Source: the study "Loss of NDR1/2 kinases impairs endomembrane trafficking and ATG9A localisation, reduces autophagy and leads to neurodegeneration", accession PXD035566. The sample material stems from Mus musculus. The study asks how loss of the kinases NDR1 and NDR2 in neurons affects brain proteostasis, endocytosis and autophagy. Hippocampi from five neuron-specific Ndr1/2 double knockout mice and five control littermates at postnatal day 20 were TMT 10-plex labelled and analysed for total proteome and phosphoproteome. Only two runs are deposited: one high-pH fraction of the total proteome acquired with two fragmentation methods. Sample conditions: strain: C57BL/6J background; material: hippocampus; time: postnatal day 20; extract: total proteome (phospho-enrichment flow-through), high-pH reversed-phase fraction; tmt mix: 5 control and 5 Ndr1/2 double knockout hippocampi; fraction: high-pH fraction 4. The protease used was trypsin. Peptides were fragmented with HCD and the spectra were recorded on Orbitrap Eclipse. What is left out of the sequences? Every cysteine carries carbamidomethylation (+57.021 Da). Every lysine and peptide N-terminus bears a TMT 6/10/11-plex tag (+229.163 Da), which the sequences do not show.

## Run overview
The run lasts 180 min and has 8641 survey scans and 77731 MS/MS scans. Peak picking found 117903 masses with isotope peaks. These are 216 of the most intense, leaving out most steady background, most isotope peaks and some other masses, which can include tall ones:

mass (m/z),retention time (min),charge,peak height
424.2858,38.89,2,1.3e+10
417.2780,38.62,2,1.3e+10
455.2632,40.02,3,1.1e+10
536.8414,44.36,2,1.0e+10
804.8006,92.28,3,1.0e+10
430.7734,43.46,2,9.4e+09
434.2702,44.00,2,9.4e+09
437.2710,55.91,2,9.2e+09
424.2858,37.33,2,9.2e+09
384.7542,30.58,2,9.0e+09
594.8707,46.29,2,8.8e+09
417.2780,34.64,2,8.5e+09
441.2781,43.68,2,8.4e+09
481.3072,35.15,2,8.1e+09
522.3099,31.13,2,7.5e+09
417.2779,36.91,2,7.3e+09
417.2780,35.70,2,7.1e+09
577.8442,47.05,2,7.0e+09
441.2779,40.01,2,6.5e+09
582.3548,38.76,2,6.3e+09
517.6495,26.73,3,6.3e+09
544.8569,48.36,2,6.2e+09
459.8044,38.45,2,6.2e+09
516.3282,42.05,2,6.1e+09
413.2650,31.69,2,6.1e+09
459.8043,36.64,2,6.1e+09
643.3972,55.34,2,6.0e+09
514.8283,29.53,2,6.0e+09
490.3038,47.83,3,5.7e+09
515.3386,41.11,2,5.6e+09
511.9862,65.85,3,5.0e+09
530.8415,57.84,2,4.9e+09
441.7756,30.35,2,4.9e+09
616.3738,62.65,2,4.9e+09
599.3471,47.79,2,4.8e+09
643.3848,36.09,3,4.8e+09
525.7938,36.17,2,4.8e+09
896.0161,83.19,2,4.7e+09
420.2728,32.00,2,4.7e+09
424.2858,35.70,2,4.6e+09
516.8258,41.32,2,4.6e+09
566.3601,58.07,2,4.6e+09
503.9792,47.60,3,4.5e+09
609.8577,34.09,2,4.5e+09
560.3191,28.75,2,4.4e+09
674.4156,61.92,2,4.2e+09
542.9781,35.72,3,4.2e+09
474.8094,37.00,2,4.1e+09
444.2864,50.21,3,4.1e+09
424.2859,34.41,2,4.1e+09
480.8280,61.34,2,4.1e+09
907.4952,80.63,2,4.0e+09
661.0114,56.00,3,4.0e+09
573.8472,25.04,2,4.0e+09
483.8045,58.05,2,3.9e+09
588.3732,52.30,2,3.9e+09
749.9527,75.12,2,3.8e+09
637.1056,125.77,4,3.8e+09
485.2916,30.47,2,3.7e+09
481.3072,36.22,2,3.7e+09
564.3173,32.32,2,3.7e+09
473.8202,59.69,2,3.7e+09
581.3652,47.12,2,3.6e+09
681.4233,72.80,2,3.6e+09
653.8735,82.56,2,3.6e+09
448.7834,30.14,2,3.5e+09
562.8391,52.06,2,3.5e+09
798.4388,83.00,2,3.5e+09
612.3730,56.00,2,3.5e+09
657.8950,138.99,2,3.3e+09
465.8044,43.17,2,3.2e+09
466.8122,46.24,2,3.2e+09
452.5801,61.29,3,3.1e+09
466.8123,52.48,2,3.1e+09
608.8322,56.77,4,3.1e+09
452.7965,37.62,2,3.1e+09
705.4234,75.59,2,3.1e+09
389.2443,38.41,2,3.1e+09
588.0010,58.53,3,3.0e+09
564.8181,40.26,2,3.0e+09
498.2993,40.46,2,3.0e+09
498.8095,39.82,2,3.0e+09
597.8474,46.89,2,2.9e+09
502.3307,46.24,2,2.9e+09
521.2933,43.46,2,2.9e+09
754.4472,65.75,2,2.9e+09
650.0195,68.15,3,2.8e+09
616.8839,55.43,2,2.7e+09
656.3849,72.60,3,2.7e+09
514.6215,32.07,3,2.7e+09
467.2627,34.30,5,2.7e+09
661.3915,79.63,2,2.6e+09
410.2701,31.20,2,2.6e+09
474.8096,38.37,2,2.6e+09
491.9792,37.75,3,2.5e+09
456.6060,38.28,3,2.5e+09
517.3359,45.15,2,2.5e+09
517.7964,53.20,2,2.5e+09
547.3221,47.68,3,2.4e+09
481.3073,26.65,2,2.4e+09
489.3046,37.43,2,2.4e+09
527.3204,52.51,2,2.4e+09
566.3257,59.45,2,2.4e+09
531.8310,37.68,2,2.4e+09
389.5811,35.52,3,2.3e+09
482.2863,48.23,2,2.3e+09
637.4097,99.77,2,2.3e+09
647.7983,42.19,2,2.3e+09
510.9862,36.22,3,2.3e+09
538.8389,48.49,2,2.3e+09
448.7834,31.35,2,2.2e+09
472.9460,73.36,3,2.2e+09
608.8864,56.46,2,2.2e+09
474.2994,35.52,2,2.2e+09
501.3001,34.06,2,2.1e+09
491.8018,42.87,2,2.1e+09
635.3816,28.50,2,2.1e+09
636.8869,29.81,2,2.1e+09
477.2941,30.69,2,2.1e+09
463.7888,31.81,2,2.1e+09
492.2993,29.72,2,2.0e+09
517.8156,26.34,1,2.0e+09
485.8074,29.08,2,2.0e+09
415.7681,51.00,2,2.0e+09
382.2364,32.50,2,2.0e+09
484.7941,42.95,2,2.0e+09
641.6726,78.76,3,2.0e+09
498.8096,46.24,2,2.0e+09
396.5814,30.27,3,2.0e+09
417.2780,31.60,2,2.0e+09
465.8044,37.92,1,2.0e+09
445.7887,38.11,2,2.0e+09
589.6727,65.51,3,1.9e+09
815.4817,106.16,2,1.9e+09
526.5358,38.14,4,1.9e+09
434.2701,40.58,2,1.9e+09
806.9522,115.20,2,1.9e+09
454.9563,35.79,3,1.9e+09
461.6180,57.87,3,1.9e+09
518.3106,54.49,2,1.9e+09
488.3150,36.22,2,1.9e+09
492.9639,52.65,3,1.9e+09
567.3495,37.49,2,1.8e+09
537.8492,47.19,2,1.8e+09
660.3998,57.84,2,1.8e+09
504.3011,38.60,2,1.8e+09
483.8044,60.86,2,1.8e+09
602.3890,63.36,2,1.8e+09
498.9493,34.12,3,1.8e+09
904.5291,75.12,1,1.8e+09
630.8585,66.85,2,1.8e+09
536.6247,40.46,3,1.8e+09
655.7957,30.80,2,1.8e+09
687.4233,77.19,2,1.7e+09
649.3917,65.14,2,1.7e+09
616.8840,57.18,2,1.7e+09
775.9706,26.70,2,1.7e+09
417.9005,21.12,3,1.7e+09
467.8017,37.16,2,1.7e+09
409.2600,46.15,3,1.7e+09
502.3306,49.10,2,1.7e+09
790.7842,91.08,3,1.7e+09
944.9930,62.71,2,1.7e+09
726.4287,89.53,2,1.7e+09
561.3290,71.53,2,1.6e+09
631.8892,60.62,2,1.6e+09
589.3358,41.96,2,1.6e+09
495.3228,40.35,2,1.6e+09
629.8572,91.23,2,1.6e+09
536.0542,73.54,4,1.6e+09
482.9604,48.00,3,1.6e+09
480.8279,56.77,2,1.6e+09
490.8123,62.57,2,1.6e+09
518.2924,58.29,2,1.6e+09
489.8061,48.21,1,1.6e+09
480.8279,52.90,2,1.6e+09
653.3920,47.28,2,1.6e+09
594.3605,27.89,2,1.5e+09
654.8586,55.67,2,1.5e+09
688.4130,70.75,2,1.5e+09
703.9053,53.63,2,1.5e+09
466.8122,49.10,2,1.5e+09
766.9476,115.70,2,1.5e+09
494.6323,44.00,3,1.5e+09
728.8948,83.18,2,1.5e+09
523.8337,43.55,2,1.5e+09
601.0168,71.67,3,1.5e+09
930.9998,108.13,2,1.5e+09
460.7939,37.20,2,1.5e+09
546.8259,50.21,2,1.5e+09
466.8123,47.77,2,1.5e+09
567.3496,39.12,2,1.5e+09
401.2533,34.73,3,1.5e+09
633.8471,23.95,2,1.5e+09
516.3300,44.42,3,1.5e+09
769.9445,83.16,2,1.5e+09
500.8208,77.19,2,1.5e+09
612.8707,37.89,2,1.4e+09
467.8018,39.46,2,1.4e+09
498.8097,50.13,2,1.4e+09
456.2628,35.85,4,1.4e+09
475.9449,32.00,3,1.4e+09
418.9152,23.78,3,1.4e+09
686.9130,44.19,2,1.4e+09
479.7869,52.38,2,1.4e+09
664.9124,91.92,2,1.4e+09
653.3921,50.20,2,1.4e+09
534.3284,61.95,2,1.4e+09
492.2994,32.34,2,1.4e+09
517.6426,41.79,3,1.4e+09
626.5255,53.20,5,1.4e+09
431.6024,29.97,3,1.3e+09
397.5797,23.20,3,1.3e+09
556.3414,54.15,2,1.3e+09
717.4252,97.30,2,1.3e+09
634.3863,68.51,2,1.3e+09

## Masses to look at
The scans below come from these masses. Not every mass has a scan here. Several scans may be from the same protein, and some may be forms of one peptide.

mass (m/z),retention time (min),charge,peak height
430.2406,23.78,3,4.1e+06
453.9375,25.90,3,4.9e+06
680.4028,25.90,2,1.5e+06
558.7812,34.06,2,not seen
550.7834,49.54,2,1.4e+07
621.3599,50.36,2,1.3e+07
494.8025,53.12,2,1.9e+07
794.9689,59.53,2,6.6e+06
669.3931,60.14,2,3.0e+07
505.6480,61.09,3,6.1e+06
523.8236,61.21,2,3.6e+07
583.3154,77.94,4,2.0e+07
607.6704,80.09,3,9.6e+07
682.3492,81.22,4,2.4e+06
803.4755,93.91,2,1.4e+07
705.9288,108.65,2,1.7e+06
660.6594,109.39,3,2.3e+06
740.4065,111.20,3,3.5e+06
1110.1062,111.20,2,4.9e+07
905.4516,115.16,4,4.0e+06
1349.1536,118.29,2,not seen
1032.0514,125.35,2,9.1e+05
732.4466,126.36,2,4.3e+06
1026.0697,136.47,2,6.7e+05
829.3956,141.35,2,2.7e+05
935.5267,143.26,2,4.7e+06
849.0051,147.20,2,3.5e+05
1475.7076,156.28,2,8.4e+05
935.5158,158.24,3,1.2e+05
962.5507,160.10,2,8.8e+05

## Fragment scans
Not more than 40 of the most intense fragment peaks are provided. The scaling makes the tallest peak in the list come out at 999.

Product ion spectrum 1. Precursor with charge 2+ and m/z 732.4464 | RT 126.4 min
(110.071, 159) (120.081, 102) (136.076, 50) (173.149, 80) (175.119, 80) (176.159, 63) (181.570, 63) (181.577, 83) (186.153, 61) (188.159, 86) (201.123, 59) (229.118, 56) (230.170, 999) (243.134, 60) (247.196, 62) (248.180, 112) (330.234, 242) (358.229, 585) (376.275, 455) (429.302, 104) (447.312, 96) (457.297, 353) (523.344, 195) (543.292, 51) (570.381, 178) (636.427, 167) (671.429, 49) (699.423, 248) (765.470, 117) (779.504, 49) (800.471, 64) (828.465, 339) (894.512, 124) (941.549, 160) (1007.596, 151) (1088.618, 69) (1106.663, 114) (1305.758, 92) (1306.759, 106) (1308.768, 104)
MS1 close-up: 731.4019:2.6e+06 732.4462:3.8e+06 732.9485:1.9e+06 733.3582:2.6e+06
Fragment matches: 120.081 = F immonium, 230.170 = cleaved tag, 243.134 = internal LE, 330.234 = a1, 358.229 = b1, 376.275 = y1, 429.302 = a2, 457.297 = b2, 523.344 = y2, 570.381 = b3, 636.427 = y3, 671.429 = a4, 699.423 = b4, 765.470 = y4, 800.471 = a5, 828.465 = b5, 894.512 = y5, 941.549 = b6, 1007.596 = y6, 1088.618 = b7, 1106.663 = y7
Match: QVLEELFK (0.99)
Protein: WD repeat and FYVE domain-containing protein 3 (Wdfy3, Q6VNB8)

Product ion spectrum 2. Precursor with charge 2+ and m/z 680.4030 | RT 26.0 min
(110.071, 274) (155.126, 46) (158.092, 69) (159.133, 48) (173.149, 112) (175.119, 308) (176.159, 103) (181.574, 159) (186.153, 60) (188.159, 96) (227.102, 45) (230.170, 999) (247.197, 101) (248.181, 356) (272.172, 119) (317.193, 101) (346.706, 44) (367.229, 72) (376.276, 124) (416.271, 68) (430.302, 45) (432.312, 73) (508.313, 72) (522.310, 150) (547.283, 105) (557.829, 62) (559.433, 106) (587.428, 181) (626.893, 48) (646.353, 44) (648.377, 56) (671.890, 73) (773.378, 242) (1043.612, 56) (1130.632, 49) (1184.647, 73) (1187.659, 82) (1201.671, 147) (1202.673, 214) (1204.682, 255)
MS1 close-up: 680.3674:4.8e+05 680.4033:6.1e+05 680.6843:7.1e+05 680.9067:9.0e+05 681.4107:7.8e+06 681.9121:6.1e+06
Fragment matches: 158.092 = y1-NH3, 175.119 = y1, 230.170 = cleaved tag, 317.193 = y3, 522.310 = b5^2+, 547.283 = y5, 557.829 = b6^2+, 559.433 = a1, 587.428 = b1, 671.890 = prec-NH3^2+, 773.378 = y7, 1043.612 = b5
Match: KPETEAAR (0.98)
Protein: WD repeat-containing protein 5 (Wdr5, P61965)

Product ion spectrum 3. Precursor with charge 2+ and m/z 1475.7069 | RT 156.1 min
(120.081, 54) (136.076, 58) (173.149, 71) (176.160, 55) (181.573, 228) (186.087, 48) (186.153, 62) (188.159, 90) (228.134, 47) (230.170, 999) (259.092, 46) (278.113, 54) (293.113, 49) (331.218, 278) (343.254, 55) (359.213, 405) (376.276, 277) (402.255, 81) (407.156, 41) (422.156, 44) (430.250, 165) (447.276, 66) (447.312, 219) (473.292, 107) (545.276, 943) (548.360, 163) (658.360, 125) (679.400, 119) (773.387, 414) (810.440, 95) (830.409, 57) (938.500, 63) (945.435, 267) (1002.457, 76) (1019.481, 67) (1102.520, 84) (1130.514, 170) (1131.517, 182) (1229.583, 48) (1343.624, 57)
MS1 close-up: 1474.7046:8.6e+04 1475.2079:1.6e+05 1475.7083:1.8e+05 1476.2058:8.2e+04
Fragment matches: no assignments
Match: unassigned

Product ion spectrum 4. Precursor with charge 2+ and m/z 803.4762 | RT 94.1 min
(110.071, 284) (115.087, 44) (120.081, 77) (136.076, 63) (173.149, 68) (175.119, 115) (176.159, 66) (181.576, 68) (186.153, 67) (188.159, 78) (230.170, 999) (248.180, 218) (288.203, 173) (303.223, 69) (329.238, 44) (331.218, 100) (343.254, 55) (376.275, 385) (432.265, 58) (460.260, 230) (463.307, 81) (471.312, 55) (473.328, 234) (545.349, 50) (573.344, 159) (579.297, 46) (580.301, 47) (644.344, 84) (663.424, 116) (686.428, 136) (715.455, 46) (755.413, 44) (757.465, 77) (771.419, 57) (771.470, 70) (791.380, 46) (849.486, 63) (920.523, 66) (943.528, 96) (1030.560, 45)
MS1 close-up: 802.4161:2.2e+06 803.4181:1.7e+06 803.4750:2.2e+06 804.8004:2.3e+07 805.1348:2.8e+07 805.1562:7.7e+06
Fragment matches: 230.170 = cleaved tag, 303.223 = a1, 331.218 = b1, 376.275 = y1, 432.265 = a2, 460.260 = b2, 463.307 = y2, 545.349 = a3, 573.344 = b3, 663.424 = y4, 686.428 = b4, 757.465 = b5, 849.486 = y6, 920.523 = y7, 943.528 = b7, 1030.560 = b8
Match: TELLAADSLSK (0.99)
Protein: Diacylglycerol lipase-alpha (Dagla, Q6WQJ1)

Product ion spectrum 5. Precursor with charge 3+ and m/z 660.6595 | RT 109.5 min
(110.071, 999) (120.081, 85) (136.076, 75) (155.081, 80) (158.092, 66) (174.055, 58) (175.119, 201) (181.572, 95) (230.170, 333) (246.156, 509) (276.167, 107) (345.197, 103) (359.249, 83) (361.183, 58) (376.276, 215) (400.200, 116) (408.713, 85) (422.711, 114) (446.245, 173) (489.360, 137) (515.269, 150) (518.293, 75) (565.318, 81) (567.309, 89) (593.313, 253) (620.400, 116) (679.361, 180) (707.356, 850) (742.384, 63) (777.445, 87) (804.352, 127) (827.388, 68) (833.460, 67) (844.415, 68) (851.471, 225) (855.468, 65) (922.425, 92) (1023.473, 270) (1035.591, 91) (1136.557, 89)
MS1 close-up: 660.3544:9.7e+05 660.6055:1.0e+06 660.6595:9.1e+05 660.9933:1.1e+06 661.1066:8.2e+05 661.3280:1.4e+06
Fragment matches: 110.071 = H immonium, 120.081 = F immonium, 158.092 = y1-NH3, 175.119 = y1, 230.170 = cleaved tag, 246.156 = y2, 345.197 = b1, 361.183 = y3, 422.711 = b5^2+, 446.245 = b2, 565.318 = a3, 593.313 = b3, 679.361 = a4, 707.356 = b4, 804.352 = y6-NH3, 827.388 = b5-NH3, 844.415 = b5, 922.425 = y7, 1023.473 = y8, 1136.557 = y9
Match: DTFNHLTTW(diox)LEDAR (0.85)
Protein: Ras-related protein Rab-2A (Rab2a, P53994)

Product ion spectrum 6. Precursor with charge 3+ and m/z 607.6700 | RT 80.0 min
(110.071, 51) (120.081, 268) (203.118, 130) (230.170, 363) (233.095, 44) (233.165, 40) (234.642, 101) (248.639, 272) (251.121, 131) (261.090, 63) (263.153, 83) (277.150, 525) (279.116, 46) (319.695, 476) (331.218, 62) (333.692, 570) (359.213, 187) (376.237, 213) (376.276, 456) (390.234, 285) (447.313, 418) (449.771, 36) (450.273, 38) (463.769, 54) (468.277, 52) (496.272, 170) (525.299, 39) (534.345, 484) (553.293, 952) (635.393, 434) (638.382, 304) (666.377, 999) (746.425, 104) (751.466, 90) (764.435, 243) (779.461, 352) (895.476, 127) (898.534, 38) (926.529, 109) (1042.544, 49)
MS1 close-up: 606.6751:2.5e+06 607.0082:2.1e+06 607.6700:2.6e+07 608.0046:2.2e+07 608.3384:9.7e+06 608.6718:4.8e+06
Fragment matches: 110.071 = H immonium, 120.081 = F immonium, 230.170 = cleaved tag, 233.095 = internal ME-CO, 248.639 = b2^2+, 251.121 = internal FM-CO, 261.090 = internal ME, 277.150 = b3^2+, 279.116 = internal FM, 331.218 = a1, 333.692 = b4^2+, 359.213 = b1, 376.276 = y1, 390.234 = b5^2+, 447.313 = y2, 463.769 = b6^2+, 468.277 = a2, 496.272 = b2, 525.299 = a3, 534.345 = y3, 553.293 = b3, 635.393 = y4, 638.382 = a4, 666.377 = b4, 746.425 = y5-H2O, 751.466 = a5, 764.435 = y5, 779.461 = b5, 895.476 = y6, 898.534 = a6, 926.529 = b6, 1042.544 = y7
Match: EHGLIFMETSAK (0.99)
Protein: Ras-related protein Rab-2A (Rab2a, P53994) (or a close relative)

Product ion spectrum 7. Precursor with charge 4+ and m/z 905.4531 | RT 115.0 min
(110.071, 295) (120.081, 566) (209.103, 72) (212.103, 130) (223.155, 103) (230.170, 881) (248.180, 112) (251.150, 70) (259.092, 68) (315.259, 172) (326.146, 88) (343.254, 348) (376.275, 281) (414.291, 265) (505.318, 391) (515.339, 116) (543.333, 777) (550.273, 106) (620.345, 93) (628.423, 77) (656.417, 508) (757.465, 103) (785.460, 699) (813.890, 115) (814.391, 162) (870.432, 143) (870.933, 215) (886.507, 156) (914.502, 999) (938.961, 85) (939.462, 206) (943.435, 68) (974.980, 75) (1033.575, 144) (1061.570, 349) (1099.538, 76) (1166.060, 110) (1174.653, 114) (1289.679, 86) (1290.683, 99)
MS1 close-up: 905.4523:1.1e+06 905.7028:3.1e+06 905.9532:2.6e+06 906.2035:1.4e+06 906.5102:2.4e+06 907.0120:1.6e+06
Fragment matches: no assignments
Match: no reliable match

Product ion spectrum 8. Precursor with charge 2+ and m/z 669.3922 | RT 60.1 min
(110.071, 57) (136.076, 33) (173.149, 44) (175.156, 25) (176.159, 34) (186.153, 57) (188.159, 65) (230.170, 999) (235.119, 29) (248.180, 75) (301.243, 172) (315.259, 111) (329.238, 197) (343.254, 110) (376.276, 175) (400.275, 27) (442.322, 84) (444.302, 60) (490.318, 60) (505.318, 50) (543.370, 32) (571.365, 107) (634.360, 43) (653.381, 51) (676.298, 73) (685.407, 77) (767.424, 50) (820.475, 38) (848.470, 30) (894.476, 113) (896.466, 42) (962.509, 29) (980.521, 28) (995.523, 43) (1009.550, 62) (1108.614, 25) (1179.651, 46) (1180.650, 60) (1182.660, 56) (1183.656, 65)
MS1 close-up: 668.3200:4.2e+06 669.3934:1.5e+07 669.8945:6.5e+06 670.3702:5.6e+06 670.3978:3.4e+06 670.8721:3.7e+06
Fragment matches: 136.076 = Y immonium, 230.170 = cleaved tag, 301.243 = a1, 329.238 = b1, 376.276 = y1, 442.322 = b2, 490.318 = y2, 543.370 = a3, 571.365 = b3, 653.381 = y3, 685.407 = b4, 767.424 = y4, 820.475 = a5, 848.470 = b5, 896.466 = y5, 962.509 = b6, 1009.550 = y6
Match: VLENYNK (0.99)
Protein: Diacylglycerol lipase-alpha (Dagla, Q6WQJ1)

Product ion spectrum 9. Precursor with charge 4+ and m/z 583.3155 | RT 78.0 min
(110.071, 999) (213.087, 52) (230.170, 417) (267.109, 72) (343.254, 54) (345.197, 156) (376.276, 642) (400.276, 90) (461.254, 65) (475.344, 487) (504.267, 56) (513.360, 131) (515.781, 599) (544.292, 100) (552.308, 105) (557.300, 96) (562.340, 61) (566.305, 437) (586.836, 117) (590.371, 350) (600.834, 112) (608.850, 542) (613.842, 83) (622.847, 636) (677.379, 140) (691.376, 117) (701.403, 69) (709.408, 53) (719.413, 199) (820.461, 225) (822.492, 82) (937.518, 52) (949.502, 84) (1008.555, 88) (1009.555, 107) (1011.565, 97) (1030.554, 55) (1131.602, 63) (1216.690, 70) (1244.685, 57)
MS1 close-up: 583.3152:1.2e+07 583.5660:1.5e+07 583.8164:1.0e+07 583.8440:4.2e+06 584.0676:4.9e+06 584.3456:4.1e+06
Fragment matches: 110.071 = H immonium, 230.170 = cleaved tag, 267.109 = internal HE, 343.254 = b1, 376.276 = y1, 400.276 = b2, 461.254 = b10^3+, 475.344 = y2, 504.267 = b11^3+, 513.360 = b3, 515.781 = b7^2+, 557.300 = b8-H2O^2+, 566.305 = b8^2+, 590.371 = y3, 613.842 = b9-H2O^2+, 622.847 = b9^2+, 691.376 = b10^2+, 701.403 = y4-H2O, 719.413 = y4, 820.461 = y5, 949.502 = y6, 1030.554 = b7, 1131.602 = b8, 1216.690 = a9, 1244.685 = b9
Match: LGLMRDDTLHETEDVK (0.99)
Protein: Cytochrome b-c1 complex subunit 7 (Uqcrb, Q9D855)

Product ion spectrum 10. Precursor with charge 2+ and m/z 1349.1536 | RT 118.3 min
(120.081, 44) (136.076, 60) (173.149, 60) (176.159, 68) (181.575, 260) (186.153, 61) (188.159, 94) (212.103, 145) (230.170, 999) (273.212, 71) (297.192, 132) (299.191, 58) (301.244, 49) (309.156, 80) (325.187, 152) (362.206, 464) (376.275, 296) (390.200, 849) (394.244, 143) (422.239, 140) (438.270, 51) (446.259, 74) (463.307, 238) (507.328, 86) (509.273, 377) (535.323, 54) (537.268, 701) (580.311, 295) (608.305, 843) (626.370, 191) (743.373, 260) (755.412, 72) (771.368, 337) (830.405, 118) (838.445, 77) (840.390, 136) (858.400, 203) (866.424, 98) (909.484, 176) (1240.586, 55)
Fragment matches: 120.081 = F immonium, 136.076 = Y immonium, 212.103 = internal PGG, 230.170 = cleaved tag, 309.156 = internal PPGG, 325.187 = internal PGGL, 362.206 = a1, 376.275 = y1, 390.200 = b1, 422.239 = internal PPGGL, 438.270 = internal PGGLL, 463.307 = y2, 509.273 = a2, 535.323 = internal PPGGLL, 537.268 = b2, 580.311 = a3, 608.305 = b3, 626.370 = y3, 743.373 = a4, 755.412 = y4, 771.368 = b4, 830.405 = a5, 838.445 = y5-CH4SO, 840.390 = b5-H2O, 858.400 = b5, 909.484 = y6-CH4SO, 1240.586 = y9-CH4SO
Match: CFAYSPPGGLLSEDAM(ox)EYSK as its M+1 isotope (0.55); alternatively CFAYSPP(ox)GGLLSEDAMEYSK as its M+1 isotope (0.35)
The peaks do not settle the modification site.
Protein: Diacylglycerol lipase-alpha (Dagla, Q6WQJ1)

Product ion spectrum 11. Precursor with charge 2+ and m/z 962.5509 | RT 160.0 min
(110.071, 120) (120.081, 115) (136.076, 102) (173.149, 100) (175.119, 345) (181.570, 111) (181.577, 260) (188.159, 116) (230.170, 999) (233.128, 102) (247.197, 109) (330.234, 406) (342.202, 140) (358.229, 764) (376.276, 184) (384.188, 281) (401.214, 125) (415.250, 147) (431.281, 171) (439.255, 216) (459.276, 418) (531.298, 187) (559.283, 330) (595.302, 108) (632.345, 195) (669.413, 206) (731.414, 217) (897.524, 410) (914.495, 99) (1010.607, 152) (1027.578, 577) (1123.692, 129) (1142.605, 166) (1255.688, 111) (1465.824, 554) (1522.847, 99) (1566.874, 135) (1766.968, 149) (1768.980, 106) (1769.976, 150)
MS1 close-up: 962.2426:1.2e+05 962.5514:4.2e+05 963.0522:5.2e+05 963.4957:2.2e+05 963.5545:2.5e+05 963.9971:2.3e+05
Fragment matches: 175.119 = y1, 230.170 = cleaved tag, 330.234 = a1, 342.202 = internal LID, 358.229 = b1, 384.188 = y3-NH3, 401.214 = y3, 431.281 = a2, 439.255 = internal PLID, 459.276 = b2, 559.283 = y5, 669.413 = b4, 897.524 = b6, 914.495 = y8, 1010.607 = b7, 1027.578 = y9, 1123.692 = b8, 1142.605 = y10, 1255.688 = y11, 1465.824 = y13, 1566.874 = y14
Match: QTPLIDLLLEASPER (0.99)
Protein: WD repeat and FYVE domain-containing protein 3 (Wdfy3, Q6VNB8)

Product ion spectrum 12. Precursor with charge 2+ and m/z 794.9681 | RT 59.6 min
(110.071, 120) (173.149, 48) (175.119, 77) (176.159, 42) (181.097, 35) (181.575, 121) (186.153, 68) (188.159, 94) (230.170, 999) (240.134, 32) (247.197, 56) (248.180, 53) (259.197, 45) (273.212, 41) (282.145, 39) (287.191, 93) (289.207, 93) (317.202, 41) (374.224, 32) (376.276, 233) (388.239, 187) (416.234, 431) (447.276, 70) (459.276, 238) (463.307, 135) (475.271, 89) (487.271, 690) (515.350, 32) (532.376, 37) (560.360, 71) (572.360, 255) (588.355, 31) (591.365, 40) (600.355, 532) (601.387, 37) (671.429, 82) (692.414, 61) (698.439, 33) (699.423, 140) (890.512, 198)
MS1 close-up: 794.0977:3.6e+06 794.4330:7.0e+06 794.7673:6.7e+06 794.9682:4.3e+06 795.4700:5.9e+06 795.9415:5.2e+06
Fragment matches: 230.170 = cleaved tag, 259.197 = a1, 287.191 = b1, 376.276 = y1, 388.239 = a2, 416.234 = b2, 459.276 = a3, 463.307 = y2, 487.271 = b3, 572.360 = a4, 591.365 = y3, 600.355 = b4, 671.429 = a5, 692.414 = y4, 699.423 = b5, 890.512 = y6
Match: GEALVPTTQSK (0.99)
Protein: WD repeat and FYVE domain-containing protein 3 (Wdfy3, Q6VNB8)

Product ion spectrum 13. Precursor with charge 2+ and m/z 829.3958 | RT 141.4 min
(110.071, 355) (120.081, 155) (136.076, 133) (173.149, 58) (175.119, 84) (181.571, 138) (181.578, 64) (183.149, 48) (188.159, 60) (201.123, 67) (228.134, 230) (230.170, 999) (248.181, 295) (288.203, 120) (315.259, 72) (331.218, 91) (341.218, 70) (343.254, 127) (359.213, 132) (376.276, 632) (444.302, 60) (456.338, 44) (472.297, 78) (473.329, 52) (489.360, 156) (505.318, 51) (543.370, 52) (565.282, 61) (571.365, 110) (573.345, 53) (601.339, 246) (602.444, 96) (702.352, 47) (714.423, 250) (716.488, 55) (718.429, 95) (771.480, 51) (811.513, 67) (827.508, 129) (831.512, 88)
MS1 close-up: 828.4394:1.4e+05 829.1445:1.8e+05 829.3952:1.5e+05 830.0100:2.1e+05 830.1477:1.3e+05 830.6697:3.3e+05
Fragment matches: no assignments
Match: unidentified

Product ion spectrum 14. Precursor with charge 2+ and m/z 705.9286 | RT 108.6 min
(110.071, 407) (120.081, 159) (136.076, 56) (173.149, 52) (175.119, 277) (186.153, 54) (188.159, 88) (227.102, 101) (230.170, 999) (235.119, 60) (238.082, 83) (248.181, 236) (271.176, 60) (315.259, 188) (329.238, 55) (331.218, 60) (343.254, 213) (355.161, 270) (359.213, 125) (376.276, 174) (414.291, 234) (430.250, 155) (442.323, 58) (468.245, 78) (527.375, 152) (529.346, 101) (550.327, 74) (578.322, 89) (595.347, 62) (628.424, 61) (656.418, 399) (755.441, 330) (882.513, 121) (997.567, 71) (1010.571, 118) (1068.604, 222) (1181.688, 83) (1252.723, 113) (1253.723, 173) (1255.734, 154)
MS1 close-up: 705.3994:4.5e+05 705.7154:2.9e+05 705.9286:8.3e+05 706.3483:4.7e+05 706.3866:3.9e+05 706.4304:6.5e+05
Fragment matches: 175.119 = y1, 230.170 = cleaved tag, 271.176 = y2-NH3, 315.259 = a1, 343.254 = b1, 355.161 = internal PEQ, 414.291 = b2, 468.245 = internal PEQI, 527.375 = b3, 529.346 = y4, 628.424 = a4, 656.418 = b4, 755.441 = y6, 882.513 = b6, 997.567 = y8, 1010.571 = b7, 1068.604 = y9
Match: IALEPEQILR (0.99)
Protein: Programmed cell death protein 2 (Pdcd2, P46718)

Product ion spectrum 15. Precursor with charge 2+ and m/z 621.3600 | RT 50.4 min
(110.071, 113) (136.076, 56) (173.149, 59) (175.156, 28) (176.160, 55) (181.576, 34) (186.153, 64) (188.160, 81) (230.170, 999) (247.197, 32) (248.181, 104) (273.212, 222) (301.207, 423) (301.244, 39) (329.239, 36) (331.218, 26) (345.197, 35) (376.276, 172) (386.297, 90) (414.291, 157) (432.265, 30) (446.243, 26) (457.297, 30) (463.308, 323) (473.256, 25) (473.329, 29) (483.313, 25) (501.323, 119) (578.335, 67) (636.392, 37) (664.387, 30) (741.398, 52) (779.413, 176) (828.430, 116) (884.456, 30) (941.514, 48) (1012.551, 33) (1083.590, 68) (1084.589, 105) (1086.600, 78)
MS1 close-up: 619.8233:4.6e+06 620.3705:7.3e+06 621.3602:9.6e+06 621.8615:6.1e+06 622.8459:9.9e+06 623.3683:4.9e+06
Fragment matches: 136.076 = Y immonium, 230.170 = cleaved tag, 273.212 = a1, 301.207 = b1, 376.276 = y1, 386.297 = a2, 414.291 = b2, 463.308 = y2, 473.329 = a3, 483.313 = b3-H2O, 501.323 = b3, 578.335 = y3, 636.392 = a4, 664.387 = b4, 741.398 = y4, 779.413 = b5, 828.430 = y5, 941.514 = y6
Match: AISYDSK (0.99)
Protein: WD repeat and FYVE domain-containing protein 3 (Wdfy3, Q6VNB8)

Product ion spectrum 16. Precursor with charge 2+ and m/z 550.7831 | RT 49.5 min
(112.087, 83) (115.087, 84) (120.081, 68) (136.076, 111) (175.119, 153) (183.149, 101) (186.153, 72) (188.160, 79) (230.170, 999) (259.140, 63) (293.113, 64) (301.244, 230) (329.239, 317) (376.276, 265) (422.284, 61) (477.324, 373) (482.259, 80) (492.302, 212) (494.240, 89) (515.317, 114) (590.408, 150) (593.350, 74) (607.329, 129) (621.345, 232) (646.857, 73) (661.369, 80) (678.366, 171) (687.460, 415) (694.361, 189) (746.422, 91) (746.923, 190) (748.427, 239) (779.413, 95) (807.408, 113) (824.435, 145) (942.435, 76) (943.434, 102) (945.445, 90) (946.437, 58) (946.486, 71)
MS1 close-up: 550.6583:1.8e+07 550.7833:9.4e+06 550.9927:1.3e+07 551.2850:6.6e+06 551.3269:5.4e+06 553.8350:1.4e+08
Fragment matches: 112.087 = R-NH3 immonium, 120.081 = F immonium, 175.119 = y1, 230.170 = cleaved tag, 259.140 = y2-NH3, 494.240 = y4, 607.329 = b3, 694.361 = b4
Match: FTESMTR (0.90)
Protein: Asc-type amino acid transporter 1 (Slc7a10, P63115)

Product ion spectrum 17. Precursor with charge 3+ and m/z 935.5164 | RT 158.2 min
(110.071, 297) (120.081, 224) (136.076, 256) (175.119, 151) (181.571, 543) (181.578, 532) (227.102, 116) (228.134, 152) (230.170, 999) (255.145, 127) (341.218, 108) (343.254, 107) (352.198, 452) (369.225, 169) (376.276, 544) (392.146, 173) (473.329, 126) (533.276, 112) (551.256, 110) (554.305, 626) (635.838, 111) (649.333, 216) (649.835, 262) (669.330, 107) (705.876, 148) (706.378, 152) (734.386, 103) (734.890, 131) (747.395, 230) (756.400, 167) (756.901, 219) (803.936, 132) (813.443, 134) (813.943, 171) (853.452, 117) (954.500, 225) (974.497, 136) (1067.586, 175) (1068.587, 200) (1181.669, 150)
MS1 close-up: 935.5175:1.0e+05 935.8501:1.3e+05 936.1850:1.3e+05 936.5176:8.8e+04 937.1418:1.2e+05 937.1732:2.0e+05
Fragment matches: 175.119 = y1, 230.170 = cleaved tag, 255.145 = y2-NH3, 352.198 = y3-NH3, 369.225 = y3, 554.305 = y6, 649.333 = b9^2+, 649.835 = b9^2+ isotope, 669.330 = y7, 705.876 = b10^2+, 706.378 = b10^2+ isotope, 747.395 = b11-H2O^2+, 756.400 = b11^2+, 756.901 = b11^2+ isotope, 803.936 = b12-H2O^2+, 853.452 = y9, 954.500 = y10, 1067.586 = y11, 1068.587 = y11 isotope
Match: ALDREEQPELTLILTALDGGAPPR (0.90)
Protein: a variant or close relative of Protocadherin beta 9 (Pcdhb9, E9Q5G2)

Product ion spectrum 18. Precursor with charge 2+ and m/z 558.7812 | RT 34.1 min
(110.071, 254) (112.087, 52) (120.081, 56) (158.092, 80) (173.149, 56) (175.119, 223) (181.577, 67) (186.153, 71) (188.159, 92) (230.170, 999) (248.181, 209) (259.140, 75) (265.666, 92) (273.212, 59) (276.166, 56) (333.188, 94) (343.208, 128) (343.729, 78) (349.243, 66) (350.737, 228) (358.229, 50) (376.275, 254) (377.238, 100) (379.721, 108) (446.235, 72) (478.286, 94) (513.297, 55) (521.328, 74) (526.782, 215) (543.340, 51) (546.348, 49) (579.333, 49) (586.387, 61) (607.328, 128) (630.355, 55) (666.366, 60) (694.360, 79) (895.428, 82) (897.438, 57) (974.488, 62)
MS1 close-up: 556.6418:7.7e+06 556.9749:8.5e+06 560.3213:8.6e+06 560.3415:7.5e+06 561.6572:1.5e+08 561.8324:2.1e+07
Against scan 16, the neutral mass is about 16.00 Da heavier. Shared peaks include that scan's b3, b4 and y1.
Fragment matches: 112.087 = R-NH3 immonium, 120.081 = F immonium, 158.092 = y1-NH3, 175.119 = y1, 230.170 = cleaved tag, 259.140 = y2-NH3, 276.166 = y2, 349.243 = a1, 377.238 = b1, 446.235 = y4-CH4SO, 478.286 = b2, 526.782 = prec-CH4SO^2+, 579.333 = a3, 607.328 = b3, 666.366 = a4, 694.360 = b4
Match: FTESM(ox)TR (0.99)
Protein: Asc-type amino acid transporter 1 (Slc7a10, P63115)

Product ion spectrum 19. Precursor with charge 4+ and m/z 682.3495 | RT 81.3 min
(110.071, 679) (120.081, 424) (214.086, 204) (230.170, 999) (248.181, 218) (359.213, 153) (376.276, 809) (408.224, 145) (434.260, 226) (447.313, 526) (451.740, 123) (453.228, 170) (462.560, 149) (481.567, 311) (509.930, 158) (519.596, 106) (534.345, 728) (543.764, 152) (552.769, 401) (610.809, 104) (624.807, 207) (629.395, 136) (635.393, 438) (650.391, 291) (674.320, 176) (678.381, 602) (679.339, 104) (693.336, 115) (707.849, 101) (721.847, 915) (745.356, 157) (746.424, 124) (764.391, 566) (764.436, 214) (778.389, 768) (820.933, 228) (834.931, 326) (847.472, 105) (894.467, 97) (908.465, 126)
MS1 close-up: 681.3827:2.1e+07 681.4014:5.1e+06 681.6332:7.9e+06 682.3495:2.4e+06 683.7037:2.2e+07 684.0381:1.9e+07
Relative to scan 6, the neutral mass is about 905.38 Da heavier. Shared peaks include that scan's b1, y1, y2, y3, y4 and y5.
Fragment matches: 110.071 = H immonium, 120.081 = F immonium, 230.170 = cleaved tag, 359.213 = b1, 376.276 = y1, 447.313 = y2, 462.560 = b10^3+, 481.567 = b11^3+, 534.345 = y3, 624.807 = b9^2+, 635.393 = y4, 674.320 = b4, 693.336 = b10^2+, 721.847 = b11^2+, 745.356 = b5, 746.424 = y5-H2O, 764.436 = y5, 778.389 = b12^2+, 834.931 = b13^2+, 847.472 = y6-CH4SO, 908.465 = b14^2+
Match: EEGEAFAREHGLIFM(ox)ETSAK (0.99)
Protein: Ras-related protein Rab-2A (Rab2a, P53994) (or a close relative)

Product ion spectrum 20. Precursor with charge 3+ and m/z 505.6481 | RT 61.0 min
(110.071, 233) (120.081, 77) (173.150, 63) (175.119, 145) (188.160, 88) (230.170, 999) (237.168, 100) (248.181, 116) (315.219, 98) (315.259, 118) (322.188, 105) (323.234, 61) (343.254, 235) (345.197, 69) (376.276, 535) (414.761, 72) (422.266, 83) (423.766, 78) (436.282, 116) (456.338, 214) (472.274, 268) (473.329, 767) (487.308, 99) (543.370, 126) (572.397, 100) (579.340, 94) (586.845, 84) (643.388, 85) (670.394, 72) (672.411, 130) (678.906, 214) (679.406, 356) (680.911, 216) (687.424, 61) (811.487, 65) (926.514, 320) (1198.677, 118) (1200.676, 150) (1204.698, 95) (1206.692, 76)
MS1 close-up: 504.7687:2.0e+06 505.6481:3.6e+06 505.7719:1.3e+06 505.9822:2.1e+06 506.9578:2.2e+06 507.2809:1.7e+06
Fragment matches: 230.170 = cleaved tag, 237.168 = y2^2+, 315.259 = a1, 343.254 = b1, 376.276 = y1, 414.761 = b5^2+, 422.266 = y5^2+, 456.338 = b2, 472.274 = b6^2+, 473.329 = y2, 543.370 = b3, 572.397 = y3, 586.845 = y8^2+, 670.394 = y4-NH3, 672.411 = b4, 687.424 = y4, 811.487 = b5-NH3, 926.514 = b6-NH3
Match: LLSERDVPK (0.99)
Protein: Protocadherin beta 9 (Pcdhb9, E9Q5G2) (or a close relative)

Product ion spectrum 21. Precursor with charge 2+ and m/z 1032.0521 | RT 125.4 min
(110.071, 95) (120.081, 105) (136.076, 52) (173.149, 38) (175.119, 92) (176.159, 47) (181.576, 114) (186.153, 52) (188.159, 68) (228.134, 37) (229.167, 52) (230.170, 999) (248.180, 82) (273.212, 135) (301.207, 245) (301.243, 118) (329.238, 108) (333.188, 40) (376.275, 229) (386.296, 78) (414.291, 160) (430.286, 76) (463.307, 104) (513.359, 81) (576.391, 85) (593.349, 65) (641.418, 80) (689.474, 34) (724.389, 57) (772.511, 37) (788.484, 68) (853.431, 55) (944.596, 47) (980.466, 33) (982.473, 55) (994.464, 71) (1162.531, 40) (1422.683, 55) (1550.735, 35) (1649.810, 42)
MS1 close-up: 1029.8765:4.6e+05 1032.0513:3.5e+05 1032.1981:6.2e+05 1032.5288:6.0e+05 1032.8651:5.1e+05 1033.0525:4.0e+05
Fragment matches: 120.081 = F immonium, 175.119 = y1, 230.170 = cleaved tag, 273.212 = a1, 301.207 = b1, 333.188 = y3, 386.296 = a2, 414.291 = b2, 513.359 = b3, 641.418 = b4, 788.484 = b5, 1162.531 = y10, 1422.683 = y12, 1550.735 = y13, 1649.810 = y14
Match: AIVQFLEINQSEEASR (0.99)
Protein: WD repeat and FYVE domain-containing protein 3 (Wdfy3, Q6VNB8)
Further peaks fit a co-eluting peptide: VTYMEEERNFTTEQVTAM(ox)LLSK (3+, m/z 1032.20): 376.275 = y1, 430.286 = b2, 463.307 = y2, 576.391 = y3, 593.349 = b3, 689.474 = y4, 724.389 = b4, 853.431 = b5, 982.473 = b6

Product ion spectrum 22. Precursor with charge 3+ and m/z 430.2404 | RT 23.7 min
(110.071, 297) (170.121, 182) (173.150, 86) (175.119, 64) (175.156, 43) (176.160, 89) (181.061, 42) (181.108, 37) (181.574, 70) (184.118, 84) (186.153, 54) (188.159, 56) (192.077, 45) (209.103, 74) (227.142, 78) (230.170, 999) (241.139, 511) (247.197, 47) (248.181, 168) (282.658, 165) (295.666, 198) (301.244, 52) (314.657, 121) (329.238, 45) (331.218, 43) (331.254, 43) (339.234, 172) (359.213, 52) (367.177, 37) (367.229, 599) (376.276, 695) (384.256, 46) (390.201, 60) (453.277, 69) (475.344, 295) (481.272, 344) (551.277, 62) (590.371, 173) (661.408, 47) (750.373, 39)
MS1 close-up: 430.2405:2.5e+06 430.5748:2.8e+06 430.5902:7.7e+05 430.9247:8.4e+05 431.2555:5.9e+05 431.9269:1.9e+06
Fragment matches: 110.071 = H immonium, 184.118 = b1^2+, 230.170 = cleaved tag, 241.139 = b2^2+, 314.657 = b3^2+, 339.234 = a1, 367.229 = b1, 376.276 = y1, 453.277 = a2, 475.344 = y2, 481.272 = b2, 590.371 = y3, 661.408 = y4, 750.373 = b5-CH4SO
Match: HNM(ox)ADVK (0.99)
Protein: WD repeat and FYVE domain-containing protein 3 (Wdfy3, Q6VNB8)

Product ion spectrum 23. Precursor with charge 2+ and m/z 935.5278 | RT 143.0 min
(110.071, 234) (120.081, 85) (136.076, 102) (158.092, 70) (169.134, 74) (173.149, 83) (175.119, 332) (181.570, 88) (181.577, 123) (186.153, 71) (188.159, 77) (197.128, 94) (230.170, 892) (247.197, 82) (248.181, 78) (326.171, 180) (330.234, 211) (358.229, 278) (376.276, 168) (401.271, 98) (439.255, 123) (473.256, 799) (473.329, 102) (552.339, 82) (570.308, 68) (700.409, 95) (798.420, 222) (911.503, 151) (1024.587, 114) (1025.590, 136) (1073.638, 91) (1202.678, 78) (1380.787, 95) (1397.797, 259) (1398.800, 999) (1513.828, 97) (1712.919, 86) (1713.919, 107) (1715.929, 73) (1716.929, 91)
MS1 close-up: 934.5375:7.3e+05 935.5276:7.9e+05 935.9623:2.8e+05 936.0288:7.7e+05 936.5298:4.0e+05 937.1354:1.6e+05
Fragment matches: 158.092 = y1-NH3, 175.119 = y1, 230.170 = cleaved tag, 326.171 = internal PVE, 330.234 = a1, 358.229 = b1, 439.255 = internal PVEL, 473.256 = b2, 552.339 = internal PVELL, 570.308 = b3, 798.420 = b5, 911.503 = b6, 1024.587 = b7, 1025.590 = b7 isotope, 1397.797 = y12
Match: QDPVELLLLSTQER (0.99)
Protein: Diacylglycerol lipase-alpha (Dagla, Q6WQJ1)

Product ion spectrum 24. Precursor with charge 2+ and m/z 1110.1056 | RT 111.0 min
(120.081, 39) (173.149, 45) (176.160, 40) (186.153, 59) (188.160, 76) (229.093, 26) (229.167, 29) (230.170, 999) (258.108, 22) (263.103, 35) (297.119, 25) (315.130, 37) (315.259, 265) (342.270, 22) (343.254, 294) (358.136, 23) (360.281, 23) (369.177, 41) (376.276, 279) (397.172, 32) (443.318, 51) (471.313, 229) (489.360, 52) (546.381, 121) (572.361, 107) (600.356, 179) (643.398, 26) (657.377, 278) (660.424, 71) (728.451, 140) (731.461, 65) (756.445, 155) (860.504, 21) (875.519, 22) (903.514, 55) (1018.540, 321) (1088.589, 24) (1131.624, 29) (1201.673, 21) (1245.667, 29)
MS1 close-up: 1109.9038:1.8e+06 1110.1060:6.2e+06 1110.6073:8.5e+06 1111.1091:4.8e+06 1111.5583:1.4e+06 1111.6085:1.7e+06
Fragment matches: 120.081 = F immonium, 229.093 = internal NN, 230.170 = cleaved tag, 258.108 = internal QE, 263.103 = internal FD, 297.119 = internal QEG-H2O, 315.130 = internal QEG, 315.259 = a1, 343.254 = b1, 358.136 = internal NNE, 376.276 = y1, 443.318 = a2, 471.313 = b2, 489.360 = y2, 546.381 = y3, 572.361 = a3, 600.356 = b3, 643.398 = y4-NH3, 657.377 = b4, 660.424 = y4, 728.451 = a5, 731.461 = y5, 756.445 = b5, 860.504 = y6, 875.519 = a6, 903.514 = b6, 1018.540 = b7, 1088.589 = y8, 1131.624 = b8, 1201.673 = y9, 1245.667 = b9
Match: IQEGVFDINNEANGIK (0.99)
Protein: Ras-related protein Rab-2A (Rab2a, P53994)

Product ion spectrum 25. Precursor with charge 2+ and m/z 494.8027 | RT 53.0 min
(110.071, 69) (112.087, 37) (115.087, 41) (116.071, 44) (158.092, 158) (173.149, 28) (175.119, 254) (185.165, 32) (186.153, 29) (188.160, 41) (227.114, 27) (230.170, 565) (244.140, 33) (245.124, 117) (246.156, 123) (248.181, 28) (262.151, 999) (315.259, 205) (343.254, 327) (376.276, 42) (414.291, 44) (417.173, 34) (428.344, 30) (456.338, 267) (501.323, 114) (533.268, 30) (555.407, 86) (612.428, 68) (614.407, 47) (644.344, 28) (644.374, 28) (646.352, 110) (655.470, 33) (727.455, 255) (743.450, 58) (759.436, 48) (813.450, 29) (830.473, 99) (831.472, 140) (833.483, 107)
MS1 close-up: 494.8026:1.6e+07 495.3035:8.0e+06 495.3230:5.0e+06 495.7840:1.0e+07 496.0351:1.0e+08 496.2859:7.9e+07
Fragment matches: 112.087 = R-NH3 immonium, 158.092 = y1-NH3, 175.119 = y1, 230.170 = cleaved tag, 244.140 = y2-H2O, 245.124 = y2-NH3, 262.151 = y2, 315.259 = a1, 343.254 = b1, 417.173 = y4-NH3, 428.344 = a2, 456.338 = b2, 533.268 = y5, 555.407 = b3, 612.428 = b4, 646.352 = y6, 727.455 = b5
Match: ILVGDSR (0.98)
Protein: WD repeat and FYVE domain-containing protein 3 (Wdfy3, Q6VNB8)

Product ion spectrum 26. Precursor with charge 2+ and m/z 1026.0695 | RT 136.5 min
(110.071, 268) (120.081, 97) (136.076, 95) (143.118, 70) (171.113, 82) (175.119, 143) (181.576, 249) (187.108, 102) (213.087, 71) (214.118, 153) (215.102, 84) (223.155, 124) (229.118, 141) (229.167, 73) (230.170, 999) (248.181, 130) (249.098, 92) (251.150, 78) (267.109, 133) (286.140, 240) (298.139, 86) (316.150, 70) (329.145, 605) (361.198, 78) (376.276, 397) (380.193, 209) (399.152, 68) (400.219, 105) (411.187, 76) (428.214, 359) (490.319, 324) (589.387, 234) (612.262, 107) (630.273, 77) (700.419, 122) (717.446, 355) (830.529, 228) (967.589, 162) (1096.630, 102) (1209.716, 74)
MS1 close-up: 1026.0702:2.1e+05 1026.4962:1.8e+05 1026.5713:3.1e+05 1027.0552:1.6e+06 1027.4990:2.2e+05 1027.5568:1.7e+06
Fragment matches: no assignments
Match: unassigned

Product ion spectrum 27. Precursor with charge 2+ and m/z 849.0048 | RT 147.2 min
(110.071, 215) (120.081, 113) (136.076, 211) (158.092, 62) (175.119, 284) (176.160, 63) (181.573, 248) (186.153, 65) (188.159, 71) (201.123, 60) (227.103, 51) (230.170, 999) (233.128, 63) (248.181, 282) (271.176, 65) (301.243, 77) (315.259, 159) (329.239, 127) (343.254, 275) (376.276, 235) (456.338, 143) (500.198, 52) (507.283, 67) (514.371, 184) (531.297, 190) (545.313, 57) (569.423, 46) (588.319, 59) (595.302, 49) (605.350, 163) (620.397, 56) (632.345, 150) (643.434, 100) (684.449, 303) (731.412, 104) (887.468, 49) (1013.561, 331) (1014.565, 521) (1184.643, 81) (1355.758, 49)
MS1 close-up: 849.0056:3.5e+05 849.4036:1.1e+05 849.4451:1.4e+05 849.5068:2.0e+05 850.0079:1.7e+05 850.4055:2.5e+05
Fragment matches: 158.092 = y1-NH3, 175.119 = y1, 230.170 = cleaved tag, 271.176 = y2-NH3, 315.259 = a1, 343.254 = b1, 456.338 = b2, 500.198 = internal PETGD, 507.283 = y9^2+, 514.371 = y4, 569.423 = b3, 684.449 = b4, 1013.561 = y9
Match: LLLDPETGDLLLR (0.65); alternatively LILDPETGDLLLR (0.25)
Mass alone cannot separate the I and L versions.
Protein: Protocadherin beta 9 (Pcdhb9, E9Q5G2)

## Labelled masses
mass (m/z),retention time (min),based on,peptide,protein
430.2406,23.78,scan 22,HNM(ox)ADVK,Wdfy3
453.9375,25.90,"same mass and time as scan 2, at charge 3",KPETEAAR,Wdr5
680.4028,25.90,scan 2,KPETEAAR,Wdr5
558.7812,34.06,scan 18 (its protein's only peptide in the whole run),FTESM(ox)TR,Slc7a10 (rests on one peptide)
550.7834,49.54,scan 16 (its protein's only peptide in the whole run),FTESMTR,Slc7a10 (rests on one peptide)
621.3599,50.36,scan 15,AISYDSK,Wdfy3
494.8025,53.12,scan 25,ILVGDSR,Wdfy3
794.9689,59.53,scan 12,GEALVPTTQSK,Wdfy3
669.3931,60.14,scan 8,VLENYNK,Dagla
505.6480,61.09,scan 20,LLSERDVPK,Pcdhb9 (or a close relative)
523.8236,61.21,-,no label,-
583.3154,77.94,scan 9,LGLMRDDTLHETEDVK,Uqcrb
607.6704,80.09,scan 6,EHGLIFMETSAK,Rab2a (or a close relative)
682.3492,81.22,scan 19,EEGEAFAREHGLIFM(ox)ETSAK,Rab2a (or a close relative)
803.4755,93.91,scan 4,TELLAADSLSK,Dagla
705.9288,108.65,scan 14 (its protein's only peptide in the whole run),IALEPEQILR,Pdcd2 (rests on one peptide)
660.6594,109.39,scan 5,DTFNHLTTW(diox)LEDAR,Rab2a
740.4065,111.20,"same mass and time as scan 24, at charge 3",IQEGVFDINNEANGIK,Rab2a
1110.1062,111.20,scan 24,IQEGVFDINNEANGIK,Rab2a
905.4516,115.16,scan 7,no label,-
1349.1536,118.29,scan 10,CFAYSPPGGLLSEDAM(ox)EYSK as its M+1 isotope (site uncertain),Dagla
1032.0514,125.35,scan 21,AIVQFLEINQSEEASR,Wdfy3
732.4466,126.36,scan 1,QVLEELFK,Wdfy3
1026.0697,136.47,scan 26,no label,-
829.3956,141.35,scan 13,no label,-
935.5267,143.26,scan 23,QDPVELLLLSTQER,Dagla
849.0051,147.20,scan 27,LLLDPETGDLLLR (I or L uncertain),Pcdhb9
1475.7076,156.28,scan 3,no label,-
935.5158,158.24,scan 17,ALDREEQPELTLILTALDGGAPPR,a variant or close relative of Pcdhb9
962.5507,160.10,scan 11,QTPLIDLLLEASPER,Wdfy3

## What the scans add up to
- Scans 1, 11, 12, 15, 21, 22 and 25: 7 peptides of WD repeat and FYVE domain-containing protein 3 (Wdfy3, Q6VNB8). These scans cover residues 107-122, 1982-1996, 2212-2219, 2261-2271, 2414-2420, 2820-2826 and 3407-3413 of its 3508 residues.
- Scans 4, 8, 10 and 23: 4 peptides of Diacylglycerol lipase-alpha (Dagla, Q6WQJ1). These scans cover residues 494-513, 663-669, 754-767 and 840-850 of its 1044 residues.
- Scans 5, 6, 19 and 24: 4 peptides of Ras-related protein Rab-2A (Rab2a, P53994). These scans cover residues 92-105, 132-151 and 171-186 of its 212 residues. 2 of the peptides could also come from a close relative.
- Scans 17, 20 and 27: 3 peptides of Protocadherin beta 9 (Pcdhb9, E9Q5G2) or of its close relatives.